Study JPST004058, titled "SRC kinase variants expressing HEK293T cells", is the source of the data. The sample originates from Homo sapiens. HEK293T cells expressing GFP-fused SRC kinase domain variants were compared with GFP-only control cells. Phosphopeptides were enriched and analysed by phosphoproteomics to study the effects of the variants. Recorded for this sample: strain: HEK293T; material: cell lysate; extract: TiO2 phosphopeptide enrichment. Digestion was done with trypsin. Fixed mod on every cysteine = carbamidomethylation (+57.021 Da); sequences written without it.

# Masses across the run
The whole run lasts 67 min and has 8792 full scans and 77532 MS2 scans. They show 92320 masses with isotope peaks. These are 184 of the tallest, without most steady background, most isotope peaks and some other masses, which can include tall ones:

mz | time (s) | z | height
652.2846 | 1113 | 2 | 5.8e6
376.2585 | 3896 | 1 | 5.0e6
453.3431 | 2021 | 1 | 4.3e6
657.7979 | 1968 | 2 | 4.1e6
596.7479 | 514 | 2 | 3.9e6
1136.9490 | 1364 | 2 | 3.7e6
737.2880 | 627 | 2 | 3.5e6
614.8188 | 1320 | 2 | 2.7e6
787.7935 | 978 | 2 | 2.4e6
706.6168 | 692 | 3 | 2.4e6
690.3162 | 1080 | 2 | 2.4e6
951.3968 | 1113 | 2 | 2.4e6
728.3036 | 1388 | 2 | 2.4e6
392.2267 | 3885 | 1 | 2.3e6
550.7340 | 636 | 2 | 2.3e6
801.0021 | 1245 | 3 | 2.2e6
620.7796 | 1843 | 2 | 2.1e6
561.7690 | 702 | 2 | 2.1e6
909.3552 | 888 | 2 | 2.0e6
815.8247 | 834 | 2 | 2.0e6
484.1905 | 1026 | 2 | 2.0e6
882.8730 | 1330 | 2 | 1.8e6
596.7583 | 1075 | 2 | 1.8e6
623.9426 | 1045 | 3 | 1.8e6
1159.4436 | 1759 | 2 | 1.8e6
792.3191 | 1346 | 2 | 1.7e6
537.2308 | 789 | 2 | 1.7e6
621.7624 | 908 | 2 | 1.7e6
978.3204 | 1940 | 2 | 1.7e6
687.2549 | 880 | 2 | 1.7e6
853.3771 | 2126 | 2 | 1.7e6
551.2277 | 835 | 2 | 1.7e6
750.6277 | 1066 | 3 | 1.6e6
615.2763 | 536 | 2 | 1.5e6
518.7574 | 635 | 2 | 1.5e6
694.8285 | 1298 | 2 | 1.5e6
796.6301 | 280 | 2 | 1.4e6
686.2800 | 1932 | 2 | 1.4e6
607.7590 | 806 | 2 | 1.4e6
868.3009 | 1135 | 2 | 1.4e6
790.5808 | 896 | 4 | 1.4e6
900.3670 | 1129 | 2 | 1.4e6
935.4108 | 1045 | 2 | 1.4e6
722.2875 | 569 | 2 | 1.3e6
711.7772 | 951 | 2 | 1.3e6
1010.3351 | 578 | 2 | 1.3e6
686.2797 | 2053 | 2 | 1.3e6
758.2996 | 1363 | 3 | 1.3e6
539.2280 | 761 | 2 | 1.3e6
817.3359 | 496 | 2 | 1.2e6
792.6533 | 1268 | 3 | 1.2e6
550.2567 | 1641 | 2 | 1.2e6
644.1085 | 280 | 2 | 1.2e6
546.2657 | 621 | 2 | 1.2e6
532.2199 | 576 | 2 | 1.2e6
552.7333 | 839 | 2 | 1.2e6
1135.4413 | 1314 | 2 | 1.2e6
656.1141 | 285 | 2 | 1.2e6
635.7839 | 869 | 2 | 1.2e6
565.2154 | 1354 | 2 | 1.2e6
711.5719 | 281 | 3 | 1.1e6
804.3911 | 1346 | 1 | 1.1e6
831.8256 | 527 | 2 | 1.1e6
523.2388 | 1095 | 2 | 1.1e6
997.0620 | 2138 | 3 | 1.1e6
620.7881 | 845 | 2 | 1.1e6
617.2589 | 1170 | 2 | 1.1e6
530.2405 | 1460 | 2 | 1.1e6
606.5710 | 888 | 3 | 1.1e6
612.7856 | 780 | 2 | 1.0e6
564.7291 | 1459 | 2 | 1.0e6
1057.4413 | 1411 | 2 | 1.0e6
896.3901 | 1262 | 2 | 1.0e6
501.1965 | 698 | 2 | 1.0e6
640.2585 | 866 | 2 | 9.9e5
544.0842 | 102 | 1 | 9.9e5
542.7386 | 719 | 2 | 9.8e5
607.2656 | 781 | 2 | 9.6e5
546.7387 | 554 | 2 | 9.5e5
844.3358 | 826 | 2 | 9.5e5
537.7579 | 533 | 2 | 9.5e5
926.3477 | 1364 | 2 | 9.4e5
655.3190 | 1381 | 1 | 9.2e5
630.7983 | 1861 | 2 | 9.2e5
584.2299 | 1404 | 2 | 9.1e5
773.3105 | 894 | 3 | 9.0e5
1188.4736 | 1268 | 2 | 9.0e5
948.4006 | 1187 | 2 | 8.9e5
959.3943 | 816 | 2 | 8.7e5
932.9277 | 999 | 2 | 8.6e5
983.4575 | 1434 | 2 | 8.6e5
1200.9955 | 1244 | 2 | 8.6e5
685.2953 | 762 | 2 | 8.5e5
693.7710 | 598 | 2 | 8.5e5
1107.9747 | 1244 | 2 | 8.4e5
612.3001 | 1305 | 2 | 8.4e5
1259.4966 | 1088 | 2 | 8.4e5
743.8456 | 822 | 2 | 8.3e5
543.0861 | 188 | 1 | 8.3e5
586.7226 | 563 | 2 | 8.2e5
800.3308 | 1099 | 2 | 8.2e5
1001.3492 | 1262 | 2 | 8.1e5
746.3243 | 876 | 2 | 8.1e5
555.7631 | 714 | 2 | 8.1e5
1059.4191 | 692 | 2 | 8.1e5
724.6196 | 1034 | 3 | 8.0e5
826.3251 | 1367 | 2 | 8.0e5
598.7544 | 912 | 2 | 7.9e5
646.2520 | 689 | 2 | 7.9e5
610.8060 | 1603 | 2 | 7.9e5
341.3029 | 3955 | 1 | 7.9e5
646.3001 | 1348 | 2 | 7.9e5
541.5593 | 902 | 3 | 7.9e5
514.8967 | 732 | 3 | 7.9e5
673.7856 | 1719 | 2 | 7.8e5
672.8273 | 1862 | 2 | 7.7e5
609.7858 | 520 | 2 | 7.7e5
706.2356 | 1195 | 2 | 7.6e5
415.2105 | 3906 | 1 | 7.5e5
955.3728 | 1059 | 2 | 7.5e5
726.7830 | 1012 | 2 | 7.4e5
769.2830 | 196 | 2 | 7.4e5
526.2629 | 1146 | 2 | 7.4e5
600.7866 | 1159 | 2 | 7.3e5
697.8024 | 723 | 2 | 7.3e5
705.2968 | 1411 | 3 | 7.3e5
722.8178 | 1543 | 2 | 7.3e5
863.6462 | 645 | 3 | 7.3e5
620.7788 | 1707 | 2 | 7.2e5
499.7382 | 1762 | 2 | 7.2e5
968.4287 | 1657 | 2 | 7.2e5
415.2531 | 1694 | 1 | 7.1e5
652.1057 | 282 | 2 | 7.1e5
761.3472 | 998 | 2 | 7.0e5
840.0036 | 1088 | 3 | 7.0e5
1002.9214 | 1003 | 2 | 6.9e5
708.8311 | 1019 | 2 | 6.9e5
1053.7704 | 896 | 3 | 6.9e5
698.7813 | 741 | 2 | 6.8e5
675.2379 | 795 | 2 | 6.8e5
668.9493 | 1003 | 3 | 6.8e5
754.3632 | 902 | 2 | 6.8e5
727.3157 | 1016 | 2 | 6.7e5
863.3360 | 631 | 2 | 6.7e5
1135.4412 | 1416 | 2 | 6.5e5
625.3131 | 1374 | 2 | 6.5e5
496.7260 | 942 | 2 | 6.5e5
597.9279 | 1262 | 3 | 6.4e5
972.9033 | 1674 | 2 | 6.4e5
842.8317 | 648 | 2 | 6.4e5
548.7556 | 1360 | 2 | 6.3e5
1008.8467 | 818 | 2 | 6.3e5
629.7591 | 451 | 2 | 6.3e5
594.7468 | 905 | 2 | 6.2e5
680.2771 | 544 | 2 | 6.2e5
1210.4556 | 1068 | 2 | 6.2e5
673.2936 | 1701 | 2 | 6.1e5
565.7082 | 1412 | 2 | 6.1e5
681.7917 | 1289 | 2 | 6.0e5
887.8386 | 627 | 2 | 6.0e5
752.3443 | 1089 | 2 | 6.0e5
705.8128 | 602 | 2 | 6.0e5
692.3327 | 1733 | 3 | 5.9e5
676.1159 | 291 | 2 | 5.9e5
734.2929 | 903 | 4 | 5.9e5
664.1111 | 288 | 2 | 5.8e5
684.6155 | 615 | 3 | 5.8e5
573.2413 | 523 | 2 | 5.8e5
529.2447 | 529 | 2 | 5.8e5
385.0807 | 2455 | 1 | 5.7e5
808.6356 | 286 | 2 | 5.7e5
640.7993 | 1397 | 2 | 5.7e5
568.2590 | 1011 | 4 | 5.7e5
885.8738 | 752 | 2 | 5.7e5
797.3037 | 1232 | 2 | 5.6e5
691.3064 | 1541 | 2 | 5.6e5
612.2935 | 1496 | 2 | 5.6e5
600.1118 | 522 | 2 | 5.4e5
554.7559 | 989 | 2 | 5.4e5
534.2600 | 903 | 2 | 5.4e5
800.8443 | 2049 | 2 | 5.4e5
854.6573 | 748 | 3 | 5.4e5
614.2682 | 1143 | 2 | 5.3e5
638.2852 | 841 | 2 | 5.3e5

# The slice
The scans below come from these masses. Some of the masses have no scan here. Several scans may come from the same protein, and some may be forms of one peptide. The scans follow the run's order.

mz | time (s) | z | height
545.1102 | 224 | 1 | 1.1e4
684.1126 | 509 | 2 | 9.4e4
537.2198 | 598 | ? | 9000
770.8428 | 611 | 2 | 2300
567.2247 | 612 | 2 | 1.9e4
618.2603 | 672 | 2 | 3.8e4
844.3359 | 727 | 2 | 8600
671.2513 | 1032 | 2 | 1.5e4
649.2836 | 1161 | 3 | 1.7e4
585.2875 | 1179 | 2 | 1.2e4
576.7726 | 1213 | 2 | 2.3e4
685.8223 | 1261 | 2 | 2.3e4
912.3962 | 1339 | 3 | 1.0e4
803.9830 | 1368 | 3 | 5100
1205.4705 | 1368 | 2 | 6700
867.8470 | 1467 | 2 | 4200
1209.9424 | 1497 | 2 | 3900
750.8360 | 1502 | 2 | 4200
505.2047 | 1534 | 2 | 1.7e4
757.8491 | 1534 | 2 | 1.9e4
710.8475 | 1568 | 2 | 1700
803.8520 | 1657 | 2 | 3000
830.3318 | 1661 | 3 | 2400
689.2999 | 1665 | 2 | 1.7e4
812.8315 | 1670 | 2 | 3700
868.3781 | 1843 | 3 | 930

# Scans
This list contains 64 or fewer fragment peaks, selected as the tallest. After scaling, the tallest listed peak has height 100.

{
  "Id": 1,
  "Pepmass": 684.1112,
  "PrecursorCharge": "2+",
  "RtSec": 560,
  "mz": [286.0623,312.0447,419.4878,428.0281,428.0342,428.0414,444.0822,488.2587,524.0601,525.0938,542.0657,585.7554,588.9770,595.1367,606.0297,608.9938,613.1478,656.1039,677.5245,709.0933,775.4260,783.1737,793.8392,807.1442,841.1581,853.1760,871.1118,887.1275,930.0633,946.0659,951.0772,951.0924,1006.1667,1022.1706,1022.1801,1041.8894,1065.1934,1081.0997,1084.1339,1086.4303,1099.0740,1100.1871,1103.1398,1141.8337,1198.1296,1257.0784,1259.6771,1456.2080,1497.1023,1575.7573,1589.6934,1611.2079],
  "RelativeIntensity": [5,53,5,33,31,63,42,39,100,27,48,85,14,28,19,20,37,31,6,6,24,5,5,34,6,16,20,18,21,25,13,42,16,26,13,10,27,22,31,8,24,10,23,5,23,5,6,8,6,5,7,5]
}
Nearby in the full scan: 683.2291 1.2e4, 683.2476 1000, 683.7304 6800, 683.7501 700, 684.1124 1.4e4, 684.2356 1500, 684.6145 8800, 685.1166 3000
Best candidate: no peptide assigned

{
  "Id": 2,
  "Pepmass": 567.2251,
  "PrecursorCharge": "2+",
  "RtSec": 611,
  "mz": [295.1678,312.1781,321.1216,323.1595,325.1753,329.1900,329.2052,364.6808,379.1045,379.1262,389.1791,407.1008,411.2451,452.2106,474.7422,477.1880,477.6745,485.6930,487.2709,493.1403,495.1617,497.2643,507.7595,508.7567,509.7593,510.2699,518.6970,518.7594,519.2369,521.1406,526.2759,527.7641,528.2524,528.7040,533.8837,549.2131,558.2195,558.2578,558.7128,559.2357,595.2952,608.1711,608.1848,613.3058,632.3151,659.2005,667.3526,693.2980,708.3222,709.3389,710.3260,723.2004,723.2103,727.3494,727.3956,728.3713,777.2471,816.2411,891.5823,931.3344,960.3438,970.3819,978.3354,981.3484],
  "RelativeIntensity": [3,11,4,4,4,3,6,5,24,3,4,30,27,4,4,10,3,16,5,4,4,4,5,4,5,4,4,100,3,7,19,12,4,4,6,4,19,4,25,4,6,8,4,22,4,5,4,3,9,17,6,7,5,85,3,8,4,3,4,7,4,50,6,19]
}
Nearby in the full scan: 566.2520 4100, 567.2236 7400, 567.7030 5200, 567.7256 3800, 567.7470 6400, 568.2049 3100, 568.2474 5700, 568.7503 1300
Best candidate: YY[Phospho]NSDVHR [0.98]
Matched peaks: 312.1781 is y2, 411.2451 is y3, 526.2759 is y4, 613.3058 is y5, 727.3494 is y6, 970.3819 is y7, 485.6930 is y7++, 407.1008 is b2, 521.1406 is b3, 608.1711 is b4, 723.2004 is b5, 595.2952 is y5-H2O, 709.3389 is y6-H2O, 710.3260 is y6-NH3, 477.1880 is y7-NH3++, 379.1045 is a2, 493.1403 is a3, 558.2195 is parent-H2O++, 558.7128 is parent-NH3++

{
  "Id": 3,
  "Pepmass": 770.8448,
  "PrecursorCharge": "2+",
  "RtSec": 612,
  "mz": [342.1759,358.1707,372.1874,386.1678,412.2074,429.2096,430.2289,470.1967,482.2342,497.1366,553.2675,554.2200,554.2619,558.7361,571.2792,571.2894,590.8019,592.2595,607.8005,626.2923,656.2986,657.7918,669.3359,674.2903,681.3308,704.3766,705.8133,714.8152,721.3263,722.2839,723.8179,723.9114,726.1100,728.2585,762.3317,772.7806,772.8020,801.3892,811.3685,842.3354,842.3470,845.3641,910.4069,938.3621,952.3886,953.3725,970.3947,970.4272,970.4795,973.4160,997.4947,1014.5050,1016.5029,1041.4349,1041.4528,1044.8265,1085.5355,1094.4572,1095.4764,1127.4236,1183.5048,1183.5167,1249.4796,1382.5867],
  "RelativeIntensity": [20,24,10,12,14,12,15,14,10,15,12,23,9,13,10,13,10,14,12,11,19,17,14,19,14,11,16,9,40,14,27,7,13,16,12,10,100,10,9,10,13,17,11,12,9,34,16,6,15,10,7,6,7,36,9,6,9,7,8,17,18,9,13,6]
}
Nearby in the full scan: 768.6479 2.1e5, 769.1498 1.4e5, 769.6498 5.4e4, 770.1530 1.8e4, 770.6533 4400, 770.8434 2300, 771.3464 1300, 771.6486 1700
Best candidate: SAAQAAAQTNS[Phospho]NAAGK [0.85]; alternatively SAAQAAAQT[Phospho]NSNAAGK [0.05]
Too few site-determining ions to place the modification firmly.
Matched peaks under the best match: 842.3354 is y8, 970.3947 is y9, 1041.4349 is y10, 1183.5048 is y12, 592.2595 is y12++, 656.2986 is y13++, 1382.5867 is y14, 358.1707 is b4, 429.2096 is b5, 571.2792 is b7, 952.3886 is y9-H2O, 953.3725 is y9-NH3, 1014.5050 is y11-H3PO4, 1094.4572 is y11-H2O, 1085.5355 is y12-H3PO4, 482.2342 is b6-H2O, 553.2675 is b7-H2O, 554.2619 is b7-NH3, 681.3308 is b8-H2O, 1249.4796 is b13-NH3, 762.3317 is parent-NH3++, 342.1759 is internal-AAQA, 372.1874 is internal-AAQT, 497.1366 is internal-TNS[Phospho]N

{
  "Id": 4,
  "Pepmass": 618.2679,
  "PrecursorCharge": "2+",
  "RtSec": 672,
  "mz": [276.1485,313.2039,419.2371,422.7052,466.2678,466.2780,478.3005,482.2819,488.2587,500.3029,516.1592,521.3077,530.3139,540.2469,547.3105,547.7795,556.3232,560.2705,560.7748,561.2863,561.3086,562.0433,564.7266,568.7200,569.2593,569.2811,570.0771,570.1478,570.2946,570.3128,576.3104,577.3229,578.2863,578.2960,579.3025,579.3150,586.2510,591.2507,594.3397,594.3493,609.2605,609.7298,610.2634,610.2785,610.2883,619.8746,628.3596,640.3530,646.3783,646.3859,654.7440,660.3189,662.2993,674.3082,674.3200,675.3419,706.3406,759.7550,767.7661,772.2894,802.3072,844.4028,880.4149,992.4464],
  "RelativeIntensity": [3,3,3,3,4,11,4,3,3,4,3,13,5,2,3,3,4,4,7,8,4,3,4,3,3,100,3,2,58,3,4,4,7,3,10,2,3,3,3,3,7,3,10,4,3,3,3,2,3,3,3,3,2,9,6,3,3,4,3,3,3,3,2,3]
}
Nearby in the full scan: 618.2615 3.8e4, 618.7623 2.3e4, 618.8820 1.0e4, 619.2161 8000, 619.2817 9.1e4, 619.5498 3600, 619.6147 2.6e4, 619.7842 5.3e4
Best candidate: RYVS[Phospho]SEGTEK [0.65]; alternatively RYVSS[Phospho]EGTEK [0.20]; alternatively another sequence or form [0.15]
Too few site-determining ions to place the modification firmly.
Matched peaks under the best match: 419.2371 is b3, 802.3072 is b6, 488.2587 is b4-H3PO4, 569.2811 is parent-H3PO4++, 609.2605 is parent-H2O++

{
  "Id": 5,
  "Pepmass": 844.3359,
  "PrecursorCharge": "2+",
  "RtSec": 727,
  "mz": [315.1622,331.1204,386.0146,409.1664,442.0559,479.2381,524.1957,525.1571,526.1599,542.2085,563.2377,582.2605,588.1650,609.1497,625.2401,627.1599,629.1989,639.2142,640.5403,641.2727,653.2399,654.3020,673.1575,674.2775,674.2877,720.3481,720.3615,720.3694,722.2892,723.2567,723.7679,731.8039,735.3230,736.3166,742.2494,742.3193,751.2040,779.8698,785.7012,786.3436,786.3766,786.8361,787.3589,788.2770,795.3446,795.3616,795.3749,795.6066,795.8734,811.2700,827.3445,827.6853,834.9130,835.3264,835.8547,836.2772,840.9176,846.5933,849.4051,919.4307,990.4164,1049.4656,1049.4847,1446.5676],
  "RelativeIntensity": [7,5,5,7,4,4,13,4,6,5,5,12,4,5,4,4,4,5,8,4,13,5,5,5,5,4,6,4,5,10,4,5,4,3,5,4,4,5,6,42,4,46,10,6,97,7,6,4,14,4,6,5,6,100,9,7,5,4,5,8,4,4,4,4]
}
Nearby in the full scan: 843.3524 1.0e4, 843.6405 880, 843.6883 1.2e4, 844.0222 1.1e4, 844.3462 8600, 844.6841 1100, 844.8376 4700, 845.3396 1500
Best candidate: EIS[Phospho]DDEAEEEKGEK [0.90]
Matched peaks: 919.4307 is y8, 582.2605 is y10++, 723.2567 is y12++, 525.1571 is b4, 315.1622 is y3-H2O, 674.2775 is y12-H3PO4++, 542.2085 is b5-H3PO4, 751.2040 is b6-H2O, 722.2892 is b13-H3PO4++, 795.3446 is parent-H3PO4++, 835.3264 is parent-H2O++

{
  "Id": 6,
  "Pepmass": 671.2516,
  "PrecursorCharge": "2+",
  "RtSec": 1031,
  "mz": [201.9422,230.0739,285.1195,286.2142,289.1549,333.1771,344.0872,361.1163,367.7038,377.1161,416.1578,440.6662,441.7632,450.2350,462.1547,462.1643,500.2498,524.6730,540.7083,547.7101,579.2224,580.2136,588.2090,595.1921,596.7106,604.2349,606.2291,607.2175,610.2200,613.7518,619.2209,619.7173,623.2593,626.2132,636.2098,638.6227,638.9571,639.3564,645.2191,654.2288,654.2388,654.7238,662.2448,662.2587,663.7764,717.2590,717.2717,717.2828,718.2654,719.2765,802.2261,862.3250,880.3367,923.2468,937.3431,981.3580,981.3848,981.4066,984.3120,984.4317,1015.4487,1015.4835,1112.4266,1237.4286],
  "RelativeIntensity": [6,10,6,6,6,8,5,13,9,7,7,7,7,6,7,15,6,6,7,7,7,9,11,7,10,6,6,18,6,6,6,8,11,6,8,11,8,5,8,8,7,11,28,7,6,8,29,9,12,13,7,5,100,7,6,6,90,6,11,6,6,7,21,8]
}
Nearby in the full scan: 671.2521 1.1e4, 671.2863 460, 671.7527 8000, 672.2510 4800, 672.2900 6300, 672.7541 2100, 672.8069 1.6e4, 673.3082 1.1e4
Best candidate: NDMTYNY[Phospho]ANR [0.90]
Matched peaks: 717.2717 is y5, 880.3367 is y6, 440.6662 is y6++, 981.3848 is y7, 1112.4266 is y8, 230.0739 is b2, 361.1163 is b3, 462.1643 is b4, 547.7101 is y8-H2O++, 344.0872 is b3-NH3, 607.2175 is b5-H2O, 662.2448 is parent-H2O++

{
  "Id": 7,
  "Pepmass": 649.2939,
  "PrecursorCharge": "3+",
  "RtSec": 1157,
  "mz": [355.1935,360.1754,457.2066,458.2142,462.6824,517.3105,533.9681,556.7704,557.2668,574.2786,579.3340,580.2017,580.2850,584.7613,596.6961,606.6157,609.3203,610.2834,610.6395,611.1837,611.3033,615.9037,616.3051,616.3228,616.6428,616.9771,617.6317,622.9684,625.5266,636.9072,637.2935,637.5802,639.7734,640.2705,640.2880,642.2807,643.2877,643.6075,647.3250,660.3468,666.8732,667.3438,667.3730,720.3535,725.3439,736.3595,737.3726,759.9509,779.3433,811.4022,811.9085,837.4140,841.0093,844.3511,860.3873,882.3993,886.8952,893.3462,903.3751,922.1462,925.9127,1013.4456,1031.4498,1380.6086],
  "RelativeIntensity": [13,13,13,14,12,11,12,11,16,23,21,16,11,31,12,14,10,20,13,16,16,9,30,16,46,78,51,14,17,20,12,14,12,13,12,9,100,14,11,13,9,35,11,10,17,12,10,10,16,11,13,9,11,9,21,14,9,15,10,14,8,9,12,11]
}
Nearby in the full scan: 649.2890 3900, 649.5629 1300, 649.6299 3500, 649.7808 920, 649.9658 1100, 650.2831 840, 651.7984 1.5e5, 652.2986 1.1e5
Best candidate: EPVRADS[Phospho]PVHMEQQSR [0.50]; alternatively PESPAQGS[Phospho]GSRHSVWQR [0.10]; alternatively another sequence or form [0.40]
Different peptides fit this precursor.
Matched peaks under the best match: 458.2142 is y7++, 639.7734 is y10++, 860.3873 is y14++, 1031.4498 is b9, 584.7613 is b10++, 811.4022 is y14-H3PO4++, 1013.4456 is b9-H2O, 616.6428 is parent-H3PO4+++, 643.2877 is parent-H2O+++, 643.6075 is parent-NH3+++, 616.9771 is parent-H3PO4+++ 13C, 640.2705 is y10++ 13C, 811.9085 is y14-H3PO4++ 13C

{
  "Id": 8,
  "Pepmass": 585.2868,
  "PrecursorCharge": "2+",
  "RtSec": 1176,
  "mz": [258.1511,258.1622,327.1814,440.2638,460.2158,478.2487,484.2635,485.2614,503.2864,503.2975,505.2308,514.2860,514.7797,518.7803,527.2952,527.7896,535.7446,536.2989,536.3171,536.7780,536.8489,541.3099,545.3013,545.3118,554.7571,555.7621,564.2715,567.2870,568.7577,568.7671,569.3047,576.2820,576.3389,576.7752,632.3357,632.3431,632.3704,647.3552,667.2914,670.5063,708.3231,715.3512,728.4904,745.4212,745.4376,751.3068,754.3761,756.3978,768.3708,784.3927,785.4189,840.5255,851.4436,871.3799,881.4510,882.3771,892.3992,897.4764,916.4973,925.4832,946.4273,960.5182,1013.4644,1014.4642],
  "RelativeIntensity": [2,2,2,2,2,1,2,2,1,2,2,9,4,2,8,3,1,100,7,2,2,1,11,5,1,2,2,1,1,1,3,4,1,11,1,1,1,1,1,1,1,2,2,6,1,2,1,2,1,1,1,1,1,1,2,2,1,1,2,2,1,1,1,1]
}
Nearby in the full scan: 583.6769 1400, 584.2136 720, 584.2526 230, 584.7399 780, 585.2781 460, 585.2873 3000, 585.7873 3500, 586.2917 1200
Best candidate: RTS[Phospho]IETNIR [0.90]; alternatively RT[Phospho]SIETNIR [0.10]
Too few site-determining ions to place the modification firmly.
Matched peaks under the best match: 503.2975 is y4, 632.3357 is y5, 745.4212 is y6, 1013.4644 is y8, 258.1511 is b2, 667.2914 is b5, 882.3771 is b7, 327.1814 is b3-H3PO4, 440.2638 is b4-H3PO4, 569.3047 is b5-H3PO4, 751.3068 is b6-NH3, 784.3927 is b7-H3PO4, 897.4764 is b8-H3PO4, 536.2989 is parent-H3PO4++, 576.2820 is parent-H2O++, 576.7752 is parent-NH3++, 1014.4642 is y8 13C

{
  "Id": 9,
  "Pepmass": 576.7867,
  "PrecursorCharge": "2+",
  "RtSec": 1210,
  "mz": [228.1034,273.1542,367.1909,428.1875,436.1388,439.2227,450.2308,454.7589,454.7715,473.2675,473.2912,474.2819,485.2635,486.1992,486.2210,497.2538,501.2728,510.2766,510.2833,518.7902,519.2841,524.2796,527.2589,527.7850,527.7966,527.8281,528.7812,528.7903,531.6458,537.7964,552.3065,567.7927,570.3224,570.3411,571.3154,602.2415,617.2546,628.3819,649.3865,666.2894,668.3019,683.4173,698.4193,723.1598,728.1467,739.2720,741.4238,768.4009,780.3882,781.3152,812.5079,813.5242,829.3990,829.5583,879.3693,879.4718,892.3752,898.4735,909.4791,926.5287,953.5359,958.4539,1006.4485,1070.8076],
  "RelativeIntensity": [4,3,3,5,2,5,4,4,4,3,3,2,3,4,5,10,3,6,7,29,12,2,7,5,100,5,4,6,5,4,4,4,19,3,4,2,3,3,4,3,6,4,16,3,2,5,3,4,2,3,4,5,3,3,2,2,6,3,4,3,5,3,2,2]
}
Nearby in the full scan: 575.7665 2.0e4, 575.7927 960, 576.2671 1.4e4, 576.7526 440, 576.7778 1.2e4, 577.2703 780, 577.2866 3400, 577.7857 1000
Best candidate: ENIKPSLGS[Phospho]K [0.55]; alternatively ENIKPS[Phospho]LGSK [0.45]
Too few site-determining ions to place the modification firmly.
Matched peaks under the best match: 668.3019 is y6, 909.4791 is y8, 485.2635 is b4, 1006.4485 is b9, 273.1542 is y3-H3PO4, 473.2675 is y5-H3PO4, 570.3224 is y6-H3PO4, 698.4193 is y7-H3PO4, 527.7966 is parent-H3PO4++, 567.7927 is parent-H2O++

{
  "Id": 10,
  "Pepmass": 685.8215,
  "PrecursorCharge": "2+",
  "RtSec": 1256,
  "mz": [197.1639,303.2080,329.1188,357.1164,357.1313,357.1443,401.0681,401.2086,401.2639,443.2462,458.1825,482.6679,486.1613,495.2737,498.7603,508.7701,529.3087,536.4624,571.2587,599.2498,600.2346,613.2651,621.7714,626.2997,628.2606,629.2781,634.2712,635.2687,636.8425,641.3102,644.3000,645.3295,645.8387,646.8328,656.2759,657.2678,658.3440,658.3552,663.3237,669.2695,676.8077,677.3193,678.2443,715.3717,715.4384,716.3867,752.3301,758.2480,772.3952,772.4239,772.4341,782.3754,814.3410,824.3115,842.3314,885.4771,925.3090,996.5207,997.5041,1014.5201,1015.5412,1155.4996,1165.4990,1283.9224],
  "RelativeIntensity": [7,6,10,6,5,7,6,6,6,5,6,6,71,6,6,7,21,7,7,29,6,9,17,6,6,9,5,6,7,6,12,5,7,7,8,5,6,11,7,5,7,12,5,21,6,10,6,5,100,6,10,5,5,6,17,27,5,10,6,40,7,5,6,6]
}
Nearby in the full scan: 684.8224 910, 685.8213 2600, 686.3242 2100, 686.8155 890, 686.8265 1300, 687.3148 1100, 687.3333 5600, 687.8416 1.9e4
Best candidate: LY[Phospho]ELGGEPERK [0.99]
Matched peaks: 303.2080 is y2, 529.3087 is y4, 658.3552 is y5, 715.3717 is y6, 772.3952 is y7, 885.4771 is y8, 443.2462 is y8++, 1014.5201 is y9, 629.2781 is y10++, 357.1164 is b2, 486.1613 is b3, 599.2498 is b4, 656.2759 is b5, 842.3314 is b7, 996.5207 is y9-H2O, 997.5041 is y9-NH3, 498.7603 is y9-H2O++, 824.3115 is b7-H2O, 814.3410 is a7, 636.8425 is parent-H3PO4++, 676.8077 is parent-H2O++, 677.3193 is parent-NH3++

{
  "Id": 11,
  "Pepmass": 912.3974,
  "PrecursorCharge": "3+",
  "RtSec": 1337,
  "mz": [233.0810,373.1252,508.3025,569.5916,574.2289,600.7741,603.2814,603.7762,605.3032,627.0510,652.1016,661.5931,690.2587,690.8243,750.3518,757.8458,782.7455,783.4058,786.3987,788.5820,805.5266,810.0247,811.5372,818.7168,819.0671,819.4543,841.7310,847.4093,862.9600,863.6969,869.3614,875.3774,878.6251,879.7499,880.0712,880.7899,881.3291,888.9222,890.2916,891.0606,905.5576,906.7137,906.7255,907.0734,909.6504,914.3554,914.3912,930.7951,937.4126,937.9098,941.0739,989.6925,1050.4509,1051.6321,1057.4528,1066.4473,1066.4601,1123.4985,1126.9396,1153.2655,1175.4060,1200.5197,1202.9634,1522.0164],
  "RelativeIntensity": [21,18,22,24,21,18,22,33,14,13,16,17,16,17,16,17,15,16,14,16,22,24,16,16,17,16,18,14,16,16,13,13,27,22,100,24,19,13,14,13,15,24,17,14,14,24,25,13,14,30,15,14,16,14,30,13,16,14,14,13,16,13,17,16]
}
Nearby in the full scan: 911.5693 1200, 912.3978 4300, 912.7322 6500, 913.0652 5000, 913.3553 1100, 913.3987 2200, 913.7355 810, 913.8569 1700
Best candidate: GGS[Phospho]PIIQEPEEPSEHREESS[Phospho]PRK [0.40]; alternatively GGS[Phospho]PIIQEPEEPSEHREES[Phospho]SPRK [0.10]; alternatively GGS[Phospho]PIIQEPEEPS[Phospho]EHREESSPRK [0.05]; alternatively another sequence or form [0.45]
Too few site-determining ions to place the modification firmly.
Matched peaks under the best match: 603.2814 is y9++, 937.4126 is y15++, 818.7168 is y20+++, 1057.4528 is y17-NH3++, 879.7499 is parent-H3PO4+++, 906.7255 is parent-NH3+++, 937.9098 is y15++ 13C

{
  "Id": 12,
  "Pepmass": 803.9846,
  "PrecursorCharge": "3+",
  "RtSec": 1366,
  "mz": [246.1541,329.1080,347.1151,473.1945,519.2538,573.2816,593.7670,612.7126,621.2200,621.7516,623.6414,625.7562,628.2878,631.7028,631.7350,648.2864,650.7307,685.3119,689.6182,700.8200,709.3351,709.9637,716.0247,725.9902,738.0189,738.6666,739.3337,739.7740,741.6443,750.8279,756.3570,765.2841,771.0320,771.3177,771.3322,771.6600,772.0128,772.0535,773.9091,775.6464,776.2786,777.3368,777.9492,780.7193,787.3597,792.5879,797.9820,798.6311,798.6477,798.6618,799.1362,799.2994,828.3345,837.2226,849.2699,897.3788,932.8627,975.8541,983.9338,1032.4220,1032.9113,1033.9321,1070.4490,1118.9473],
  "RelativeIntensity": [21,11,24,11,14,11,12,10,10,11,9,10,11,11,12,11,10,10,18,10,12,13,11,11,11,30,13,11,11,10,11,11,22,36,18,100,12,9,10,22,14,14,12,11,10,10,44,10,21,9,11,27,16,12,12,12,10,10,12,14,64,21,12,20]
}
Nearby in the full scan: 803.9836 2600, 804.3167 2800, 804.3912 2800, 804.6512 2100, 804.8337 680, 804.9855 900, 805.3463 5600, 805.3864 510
Best candidate: SSGDPEQIKEDS[Phospho]LS[Phospho]EESADAR [0.90]
Matched peaks: 246.1541 is y2, 519.2538 is y5, 648.2864 is y6, 777.3368 is y7, 612.7126 is y10++, 1032.4220 is y17++, 347.1151 is b4, 593.7670 is b11++, 329.1080 is b4-H2O, 628.2878 is b12-H3PO4++, 771.3177 is parent-H3PO4+++, 797.9820 is parent-H2O+++

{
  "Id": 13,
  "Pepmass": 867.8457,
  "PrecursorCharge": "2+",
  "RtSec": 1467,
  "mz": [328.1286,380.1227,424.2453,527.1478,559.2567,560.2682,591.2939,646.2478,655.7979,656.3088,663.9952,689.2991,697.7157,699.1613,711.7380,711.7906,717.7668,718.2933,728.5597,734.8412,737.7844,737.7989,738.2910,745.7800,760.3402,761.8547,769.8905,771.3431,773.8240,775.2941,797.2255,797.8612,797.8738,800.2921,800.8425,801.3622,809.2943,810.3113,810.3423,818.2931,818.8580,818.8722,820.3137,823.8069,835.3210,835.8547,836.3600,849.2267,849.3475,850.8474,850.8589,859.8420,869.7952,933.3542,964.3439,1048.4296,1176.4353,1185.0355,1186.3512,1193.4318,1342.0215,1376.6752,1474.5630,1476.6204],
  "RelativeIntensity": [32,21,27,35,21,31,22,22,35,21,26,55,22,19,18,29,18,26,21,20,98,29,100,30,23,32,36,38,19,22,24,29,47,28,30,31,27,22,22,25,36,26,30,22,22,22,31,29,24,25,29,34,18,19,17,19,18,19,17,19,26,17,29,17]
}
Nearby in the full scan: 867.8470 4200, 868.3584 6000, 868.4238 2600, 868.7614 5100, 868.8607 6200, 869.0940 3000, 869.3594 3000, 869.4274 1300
Best candidate: unidentified

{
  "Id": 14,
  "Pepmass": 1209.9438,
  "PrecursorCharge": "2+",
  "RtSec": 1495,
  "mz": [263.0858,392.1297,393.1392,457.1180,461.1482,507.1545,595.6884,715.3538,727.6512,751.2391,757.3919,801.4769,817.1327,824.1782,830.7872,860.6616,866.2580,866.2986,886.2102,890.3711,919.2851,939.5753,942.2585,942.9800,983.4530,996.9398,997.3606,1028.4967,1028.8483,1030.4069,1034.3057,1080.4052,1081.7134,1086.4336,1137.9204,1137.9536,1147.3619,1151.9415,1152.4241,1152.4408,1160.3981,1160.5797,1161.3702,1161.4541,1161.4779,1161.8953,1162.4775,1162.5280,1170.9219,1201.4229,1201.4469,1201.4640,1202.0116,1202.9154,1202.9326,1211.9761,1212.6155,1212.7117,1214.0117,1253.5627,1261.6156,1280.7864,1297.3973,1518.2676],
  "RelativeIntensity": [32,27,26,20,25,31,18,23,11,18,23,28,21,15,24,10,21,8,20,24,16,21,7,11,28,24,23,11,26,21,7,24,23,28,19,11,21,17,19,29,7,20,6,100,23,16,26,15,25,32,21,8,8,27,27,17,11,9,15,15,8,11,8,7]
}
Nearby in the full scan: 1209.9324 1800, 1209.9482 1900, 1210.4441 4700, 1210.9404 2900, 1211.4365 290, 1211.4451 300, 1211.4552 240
Best candidate: QIRPCTSLS[Phospho]DGEEDEDDEDE [0.40]; alternatively QIRPCTS[Phospho]LSDGEEDEDDEDE [0.35]; alternatively QIRPCT[Phospho]SLSDGEEDEDDEDE [0.10]
Too few site-determining ions to place the modification firmly.
Matched peaks under the best match: 263.0858 is y2, 392.1297 is y3, 507.1545 is y4, 751.2391 is y6, 866.2580 is y7, 1201.4229 is parent-NH3++

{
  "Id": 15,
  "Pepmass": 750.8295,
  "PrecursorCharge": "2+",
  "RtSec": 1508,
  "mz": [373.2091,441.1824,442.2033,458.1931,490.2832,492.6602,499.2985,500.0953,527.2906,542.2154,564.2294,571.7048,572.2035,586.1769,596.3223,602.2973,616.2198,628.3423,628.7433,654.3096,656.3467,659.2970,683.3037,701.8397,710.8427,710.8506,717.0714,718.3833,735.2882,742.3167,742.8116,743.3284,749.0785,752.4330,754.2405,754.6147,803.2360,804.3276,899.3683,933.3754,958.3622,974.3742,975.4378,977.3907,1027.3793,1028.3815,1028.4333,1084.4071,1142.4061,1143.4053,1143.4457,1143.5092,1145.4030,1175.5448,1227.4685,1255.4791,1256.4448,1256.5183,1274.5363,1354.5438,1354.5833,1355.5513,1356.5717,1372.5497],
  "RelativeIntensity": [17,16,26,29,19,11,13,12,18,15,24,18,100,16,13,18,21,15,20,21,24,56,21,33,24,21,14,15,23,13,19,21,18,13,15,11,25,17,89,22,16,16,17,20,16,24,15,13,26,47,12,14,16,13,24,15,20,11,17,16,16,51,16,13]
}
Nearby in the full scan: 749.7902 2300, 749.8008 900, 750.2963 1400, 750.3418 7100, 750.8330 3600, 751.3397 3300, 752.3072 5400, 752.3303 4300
Best candidate: IREQEY[Phospho]Y[Phospho]LVK [0.99]
Matched peaks: 602.2973 is y4, 974.3742 is y6, 527.2906 is b4, 656.3467 is b5, 899.3683 is b6, 1142.4061 is b7, 571.7048 is b7++, 1255.4791 is b8, 1354.5438 is b9, 1084.4071 is y7-H2O, 441.1824 is b6-H2O++, 499.2985 is a4, 628.3423 is a5, 701.8397 is parent-H3PO4++, 742.3167 is parent-NH3++, 742.8116 is parent-NH3++ 13C

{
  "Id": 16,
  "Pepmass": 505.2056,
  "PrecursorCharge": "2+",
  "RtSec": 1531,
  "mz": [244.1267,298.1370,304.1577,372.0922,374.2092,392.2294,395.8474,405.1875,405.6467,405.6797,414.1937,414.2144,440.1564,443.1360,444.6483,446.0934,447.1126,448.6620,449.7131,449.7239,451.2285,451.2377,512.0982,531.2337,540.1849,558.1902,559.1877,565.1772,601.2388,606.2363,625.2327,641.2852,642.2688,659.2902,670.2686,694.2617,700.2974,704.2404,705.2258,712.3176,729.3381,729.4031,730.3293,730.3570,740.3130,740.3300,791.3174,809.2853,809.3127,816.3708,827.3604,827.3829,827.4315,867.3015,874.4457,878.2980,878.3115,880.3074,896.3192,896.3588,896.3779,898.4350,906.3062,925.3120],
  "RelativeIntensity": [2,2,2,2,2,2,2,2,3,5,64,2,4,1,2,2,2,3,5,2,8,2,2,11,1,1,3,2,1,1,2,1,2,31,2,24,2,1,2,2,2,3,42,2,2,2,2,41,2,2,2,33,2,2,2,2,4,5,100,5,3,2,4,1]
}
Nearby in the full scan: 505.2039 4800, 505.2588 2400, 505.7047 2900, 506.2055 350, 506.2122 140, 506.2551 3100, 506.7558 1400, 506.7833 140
Best candidate: ISDY[Phospho]FER [0.99]
Matched peaks: 304.1577 is y2, 451.2285 is y3, 694.2617 is y4, 809.2853 is y5, 896.3192 is y6, 448.6620 is y6++, 559.1877 is b4, 878.3115 is y6-H2O, 298.1370 is b3-H2O, 446.0934 is internal-SDY[Phospho]

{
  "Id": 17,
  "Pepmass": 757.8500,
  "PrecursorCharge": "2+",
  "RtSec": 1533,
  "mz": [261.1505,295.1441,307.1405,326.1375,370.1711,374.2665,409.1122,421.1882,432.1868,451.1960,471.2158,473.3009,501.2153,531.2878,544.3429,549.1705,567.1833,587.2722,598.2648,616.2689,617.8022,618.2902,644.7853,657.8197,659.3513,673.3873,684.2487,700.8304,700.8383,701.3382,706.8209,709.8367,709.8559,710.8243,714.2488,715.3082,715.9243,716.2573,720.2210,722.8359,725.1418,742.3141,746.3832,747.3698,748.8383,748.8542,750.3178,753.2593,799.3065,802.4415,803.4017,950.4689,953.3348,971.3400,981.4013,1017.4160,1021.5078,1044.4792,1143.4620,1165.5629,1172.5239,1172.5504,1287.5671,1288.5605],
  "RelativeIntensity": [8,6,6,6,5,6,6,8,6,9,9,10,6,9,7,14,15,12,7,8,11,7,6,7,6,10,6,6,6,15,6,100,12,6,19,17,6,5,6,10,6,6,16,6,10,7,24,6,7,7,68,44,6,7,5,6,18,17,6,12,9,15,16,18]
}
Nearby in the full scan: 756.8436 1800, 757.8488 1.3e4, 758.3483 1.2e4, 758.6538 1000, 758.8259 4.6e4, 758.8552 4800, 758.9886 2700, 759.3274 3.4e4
Best candidate: NLDGAY[Phospho]QEAVINK [0.99]
Matched peaks: 261.1505 is y2, 473.3009 is y4, 544.3429 is y5, 673.3873 is y6, 1044.4792 is y8, 1172.5239 is y10, 1287.5671 is y11, 700.8304 is y12++, 471.2158 is b5, 714.2488 is b6, 971.3400 is b8, 326.1375 is b3-NH3, 953.3348 is b8-H2O, 748.8383 is parent-H2O++, 1288.5605 is y11 13C

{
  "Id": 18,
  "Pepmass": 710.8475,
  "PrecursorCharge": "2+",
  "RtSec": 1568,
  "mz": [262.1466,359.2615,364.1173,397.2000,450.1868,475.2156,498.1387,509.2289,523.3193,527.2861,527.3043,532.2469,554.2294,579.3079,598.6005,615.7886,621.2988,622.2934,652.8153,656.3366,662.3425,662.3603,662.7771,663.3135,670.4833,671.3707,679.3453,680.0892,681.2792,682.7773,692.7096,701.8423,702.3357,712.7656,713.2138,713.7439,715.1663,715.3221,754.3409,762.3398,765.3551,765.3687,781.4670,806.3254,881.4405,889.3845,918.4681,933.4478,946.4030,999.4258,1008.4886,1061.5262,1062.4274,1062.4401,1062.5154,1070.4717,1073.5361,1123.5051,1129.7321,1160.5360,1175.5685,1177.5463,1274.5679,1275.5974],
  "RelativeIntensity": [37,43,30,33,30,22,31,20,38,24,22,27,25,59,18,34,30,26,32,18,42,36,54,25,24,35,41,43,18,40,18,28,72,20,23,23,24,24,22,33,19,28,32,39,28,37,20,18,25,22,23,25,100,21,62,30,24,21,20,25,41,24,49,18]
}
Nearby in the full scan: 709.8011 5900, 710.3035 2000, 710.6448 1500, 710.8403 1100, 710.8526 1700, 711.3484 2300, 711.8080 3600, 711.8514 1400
Against scan 15, the neutral mass is about 79.96 Da lighter. Shared peaks include that scan's b4 and b5. Moved by the same mass: scan 15's b7 to 1062.4274, b9 to 1274.5679.
Best candidate: IREQEY[Phospho]YLVK [0.80]; alternatively IREQEYY[Phospho]LVK [0.20]
Too few site-determining ions to place the modification firmly.
Matched peaks under the best match: 359.2615 is y3, 765.3551 is y5, 527.2861 is b4, 656.3366 is b5, 450.1868 is b6++, 1062.4274 is b7, 1274.5679 is b9, 701.8423 is parent-H2O++, 702.3357 is parent-NH3++

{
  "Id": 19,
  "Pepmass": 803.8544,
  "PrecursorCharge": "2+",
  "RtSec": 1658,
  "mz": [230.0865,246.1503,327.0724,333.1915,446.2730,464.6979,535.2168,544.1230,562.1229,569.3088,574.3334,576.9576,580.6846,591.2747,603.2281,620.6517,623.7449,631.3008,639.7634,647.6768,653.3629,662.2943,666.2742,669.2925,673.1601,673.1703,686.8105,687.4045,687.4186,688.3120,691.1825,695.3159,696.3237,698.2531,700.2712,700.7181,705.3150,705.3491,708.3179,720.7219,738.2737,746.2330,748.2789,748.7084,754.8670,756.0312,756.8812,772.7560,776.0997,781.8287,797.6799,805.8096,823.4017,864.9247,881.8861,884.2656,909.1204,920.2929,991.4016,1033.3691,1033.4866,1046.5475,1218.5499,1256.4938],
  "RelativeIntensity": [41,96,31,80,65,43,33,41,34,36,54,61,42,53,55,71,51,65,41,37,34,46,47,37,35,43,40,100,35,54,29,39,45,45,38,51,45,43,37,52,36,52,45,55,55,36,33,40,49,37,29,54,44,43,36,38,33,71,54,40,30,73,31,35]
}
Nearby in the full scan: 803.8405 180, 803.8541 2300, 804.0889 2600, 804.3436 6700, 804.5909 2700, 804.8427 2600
Best candidate: GCTY[Phospho]ETQLQLSAR [0.98]
Matched peaks: 333.1915 is y3, 446.2730 is y4, 574.3334 is y5, 687.4186 is y6, 695.3159 is y11++, 691.1825 is b5, 920.2929 is b7, 1033.3691 is b8, 686.8105 is y11-NH3++, 544.1230 is b4-H2O, 673.1703 is b5-H2O, 1256.4938 is b10-H2O, 754.8670 is parent-H3PO4++

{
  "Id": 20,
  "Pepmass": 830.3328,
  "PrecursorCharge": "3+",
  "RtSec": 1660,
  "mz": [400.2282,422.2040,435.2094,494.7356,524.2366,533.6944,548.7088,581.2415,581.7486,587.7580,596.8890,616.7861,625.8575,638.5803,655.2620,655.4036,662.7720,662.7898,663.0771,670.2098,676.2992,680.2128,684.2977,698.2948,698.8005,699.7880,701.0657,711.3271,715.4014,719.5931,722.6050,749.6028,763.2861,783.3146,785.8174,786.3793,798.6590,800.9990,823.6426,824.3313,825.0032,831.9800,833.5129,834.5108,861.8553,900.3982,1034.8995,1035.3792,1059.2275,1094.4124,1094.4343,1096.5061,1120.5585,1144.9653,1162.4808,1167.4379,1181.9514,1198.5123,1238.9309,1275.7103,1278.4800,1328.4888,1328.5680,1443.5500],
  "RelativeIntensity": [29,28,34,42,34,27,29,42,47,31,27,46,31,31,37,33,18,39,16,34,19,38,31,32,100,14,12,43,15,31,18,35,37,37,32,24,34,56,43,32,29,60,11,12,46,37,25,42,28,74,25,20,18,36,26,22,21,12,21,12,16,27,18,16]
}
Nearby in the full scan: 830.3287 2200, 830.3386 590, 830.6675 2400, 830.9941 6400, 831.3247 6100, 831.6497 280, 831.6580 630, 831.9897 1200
Best candidate: KRDQEEEMDYAPDDVY[Phospho]DYK [0.55]; alternatively KRDQEEEMDYAPDDVYDY[Phospho]K [0.35]
Too few site-determining ions to place the modification firmly.
Matched peaks under the best match: 1094.4124 is y8, 1328.4888 is y10, 1443.5500 is y11, 400.2282 is b3, 786.3793 is b6, 581.2415 is b9++, 662.7720 is b10++, 698.2948 is b11++, 861.8553 is b14++, 824.3313 is parent-H2O+++, 581.7486 is b9++ 13C

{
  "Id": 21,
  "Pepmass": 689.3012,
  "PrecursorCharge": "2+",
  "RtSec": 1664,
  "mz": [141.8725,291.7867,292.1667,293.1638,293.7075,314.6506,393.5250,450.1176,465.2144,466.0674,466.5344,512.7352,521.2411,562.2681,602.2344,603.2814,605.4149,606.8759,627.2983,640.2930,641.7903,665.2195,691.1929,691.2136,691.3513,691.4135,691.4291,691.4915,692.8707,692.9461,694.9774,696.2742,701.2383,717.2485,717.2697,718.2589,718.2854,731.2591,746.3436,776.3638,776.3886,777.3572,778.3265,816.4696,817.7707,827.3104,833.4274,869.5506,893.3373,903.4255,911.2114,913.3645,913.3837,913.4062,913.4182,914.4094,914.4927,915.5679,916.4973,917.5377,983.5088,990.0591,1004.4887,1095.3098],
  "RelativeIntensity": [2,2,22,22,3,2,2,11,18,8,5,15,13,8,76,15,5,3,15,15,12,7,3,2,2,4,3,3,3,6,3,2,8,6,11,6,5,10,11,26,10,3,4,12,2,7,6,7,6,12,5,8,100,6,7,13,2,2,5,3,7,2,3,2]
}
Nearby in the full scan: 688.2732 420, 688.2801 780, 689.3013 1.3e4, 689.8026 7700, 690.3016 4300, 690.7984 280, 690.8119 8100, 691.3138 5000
Best candidate: unassigned

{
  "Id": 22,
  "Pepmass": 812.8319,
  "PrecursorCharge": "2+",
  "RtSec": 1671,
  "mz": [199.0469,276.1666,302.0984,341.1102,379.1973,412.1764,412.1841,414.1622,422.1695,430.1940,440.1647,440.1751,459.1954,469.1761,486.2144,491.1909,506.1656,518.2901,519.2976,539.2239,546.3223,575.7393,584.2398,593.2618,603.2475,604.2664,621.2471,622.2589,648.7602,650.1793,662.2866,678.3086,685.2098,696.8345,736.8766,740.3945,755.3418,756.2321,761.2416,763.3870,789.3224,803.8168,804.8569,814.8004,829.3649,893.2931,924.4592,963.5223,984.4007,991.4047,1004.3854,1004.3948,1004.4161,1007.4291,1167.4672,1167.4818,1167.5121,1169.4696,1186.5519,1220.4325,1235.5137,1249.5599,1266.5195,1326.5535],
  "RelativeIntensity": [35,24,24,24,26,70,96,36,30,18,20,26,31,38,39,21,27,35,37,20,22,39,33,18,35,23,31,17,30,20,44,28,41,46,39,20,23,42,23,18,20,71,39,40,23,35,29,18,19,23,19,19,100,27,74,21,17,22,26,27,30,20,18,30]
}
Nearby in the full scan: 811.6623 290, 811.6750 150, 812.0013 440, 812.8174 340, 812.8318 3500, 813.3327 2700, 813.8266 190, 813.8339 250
Best candidate: EGDGVYY[Phospho]NELETR [0.99]
Matched peaks: 276.1666 is y2, 518.2901 is y4, 1004.4161 is y7, 1167.4672 is y8, 584.2398 is y8++, 1266.5195 is y9, 662.2866 is y10++, 302.0984 is b3, 621.2471 is b6, 1220.4325 is b10, 341.1102 is b4-H2O, 440.1751 is b5-H2O, 603.2475 is b6-H2O, 803.8168 is parent-H2O++, 506.1656 is internal-VYY[Phospho]

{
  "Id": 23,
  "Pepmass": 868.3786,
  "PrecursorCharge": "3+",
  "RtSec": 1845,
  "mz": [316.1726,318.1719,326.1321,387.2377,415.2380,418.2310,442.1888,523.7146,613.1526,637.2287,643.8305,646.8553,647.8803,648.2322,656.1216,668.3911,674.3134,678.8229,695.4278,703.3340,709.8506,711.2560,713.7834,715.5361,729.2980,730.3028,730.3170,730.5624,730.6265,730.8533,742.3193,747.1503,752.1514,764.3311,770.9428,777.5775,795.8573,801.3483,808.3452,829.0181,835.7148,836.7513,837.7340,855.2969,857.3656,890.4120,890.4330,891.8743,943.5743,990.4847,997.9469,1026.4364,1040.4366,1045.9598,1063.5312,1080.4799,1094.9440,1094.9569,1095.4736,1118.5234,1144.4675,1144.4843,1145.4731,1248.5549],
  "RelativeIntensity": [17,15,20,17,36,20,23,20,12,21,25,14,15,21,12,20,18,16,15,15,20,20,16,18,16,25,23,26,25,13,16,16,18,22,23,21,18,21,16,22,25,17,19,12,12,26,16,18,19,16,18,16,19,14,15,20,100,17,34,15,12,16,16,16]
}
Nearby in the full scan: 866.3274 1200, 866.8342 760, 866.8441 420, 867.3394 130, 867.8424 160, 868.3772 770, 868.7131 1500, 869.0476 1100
Best candidate: AMIVPSS[Phospho]PSKT[Phospho]PEEVSTPAEEEK [0.30]; alternatively AMIVPSSPS[Phospho]KT[Phospho]PEEVSTPAEEEK [0.10]; alternatively AMIVPSS[Phospho]PS[Phospho]KTPEEVSTPAEEEK [0.10]; alternatively another sequence or form [0.50]
Too few site-determining ions to place the modification firmly.
Matched peaks under the best match: 890.4120 is y8, 1118.5234 is y10, 1094.9440 is y19++, 1144.4843 is y20++, 316.1726 is b3, 415.2380 is b4, 857.3656 is b15++, 1045.9598 is y19-H3PO4++, 891.8743 is b16-H2O++, 1026.4364 is b19-H2O++, 835.7148 is parent-H3PO4+++

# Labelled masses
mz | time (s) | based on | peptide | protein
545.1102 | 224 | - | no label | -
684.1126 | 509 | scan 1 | no label | -
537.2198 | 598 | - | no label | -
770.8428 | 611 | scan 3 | SAAQAAAQTNS[Phospho]NAAGK (site uncertain) | SERBP1
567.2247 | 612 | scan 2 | YY[Phospho]NSDVHR | SRM
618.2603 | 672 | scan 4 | RYVS[Phospho]SEGTEK (site uncertain) | ANK2
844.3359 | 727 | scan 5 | EIS[Phospho]DDEAEEEKGEK | HSP90AB1 (or a close relative)
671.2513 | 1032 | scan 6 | NDMTYNY[Phospho]ANR | ARID1A
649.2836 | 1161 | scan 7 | EPVRADS[Phospho]PVHMEQQSR (only a guess) | MED26, if the peptide is right
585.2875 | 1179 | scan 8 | RTS[Phospho]IETNIR (site uncertain) | POU2F1 (or a close relative)
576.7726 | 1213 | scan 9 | ENIKPSLGS[Phospho]K (site uncertain) | ARID4B
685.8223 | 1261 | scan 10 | LY[Phospho]ELGGEPERK | ARID1A
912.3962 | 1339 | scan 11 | GGS[Phospho]PIIQEPEEPSEHREESS[Phospho]PRK (only a guess) | ANK2, if the peptide is right
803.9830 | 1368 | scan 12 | SSGDPEQIKEDS[Phospho]LS[Phospho]EESADAR | RIOK2
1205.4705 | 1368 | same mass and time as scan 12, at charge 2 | SSGDPEQIKEDS[Phospho]LS[Phospho]EESADAR | RIOK2
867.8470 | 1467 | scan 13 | no label | -
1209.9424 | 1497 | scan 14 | QIRPCTSLS[Phospho]DGEEDEDDEDE (site uncertain) | ZRANB1
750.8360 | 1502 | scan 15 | IREQEY[Phospho]Y[Phospho]LVK | SUV39H1
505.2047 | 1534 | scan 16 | ISDY[Phospho]FER | TLK2
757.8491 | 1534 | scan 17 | NLDGAY[Phospho]QEAVINK | ARID4B
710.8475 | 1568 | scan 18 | IREQEY[Phospho]YLVK (site uncertain) | SUV39H1
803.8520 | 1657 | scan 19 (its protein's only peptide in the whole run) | GCTY[Phospho]ETQLQLSAR | SH2D5 (rests on one peptide)
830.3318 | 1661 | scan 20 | KRDQEEEMDYAPDDVY[Phospho]DYK (site uncertain) | PAF1
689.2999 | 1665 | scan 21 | no label | -
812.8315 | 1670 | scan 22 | EGDGVYY[Phospho]NELETR | PAF1
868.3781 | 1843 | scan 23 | AMIVPSS[Phospho]PSKT[Phospho]PEEVSTPAEEEK (only a guess) | ANK2, if the peptide is right

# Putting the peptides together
- Scans 6 and 10: 2 peptides of AT-rich interactive domain-containing protein 1A (ARID1A, O14497). These scans cover residues 1011-1021 and 1502-1511 of its 2285 residues.
- Scans 9 and 17: 2 peptides of AT-rich interactive domain-containing protein 4B (ARID4B, Q4LE39). These scans cover residues 70-82 and 463-472 of its 1312 residues.
- Scans 20 and 22: 2 peptides of RNA polymerase II-associated factor 1 homolog (PAF1, Q8N7H5). These scans cover residues 272-290 and 317-329 of its 531 residues.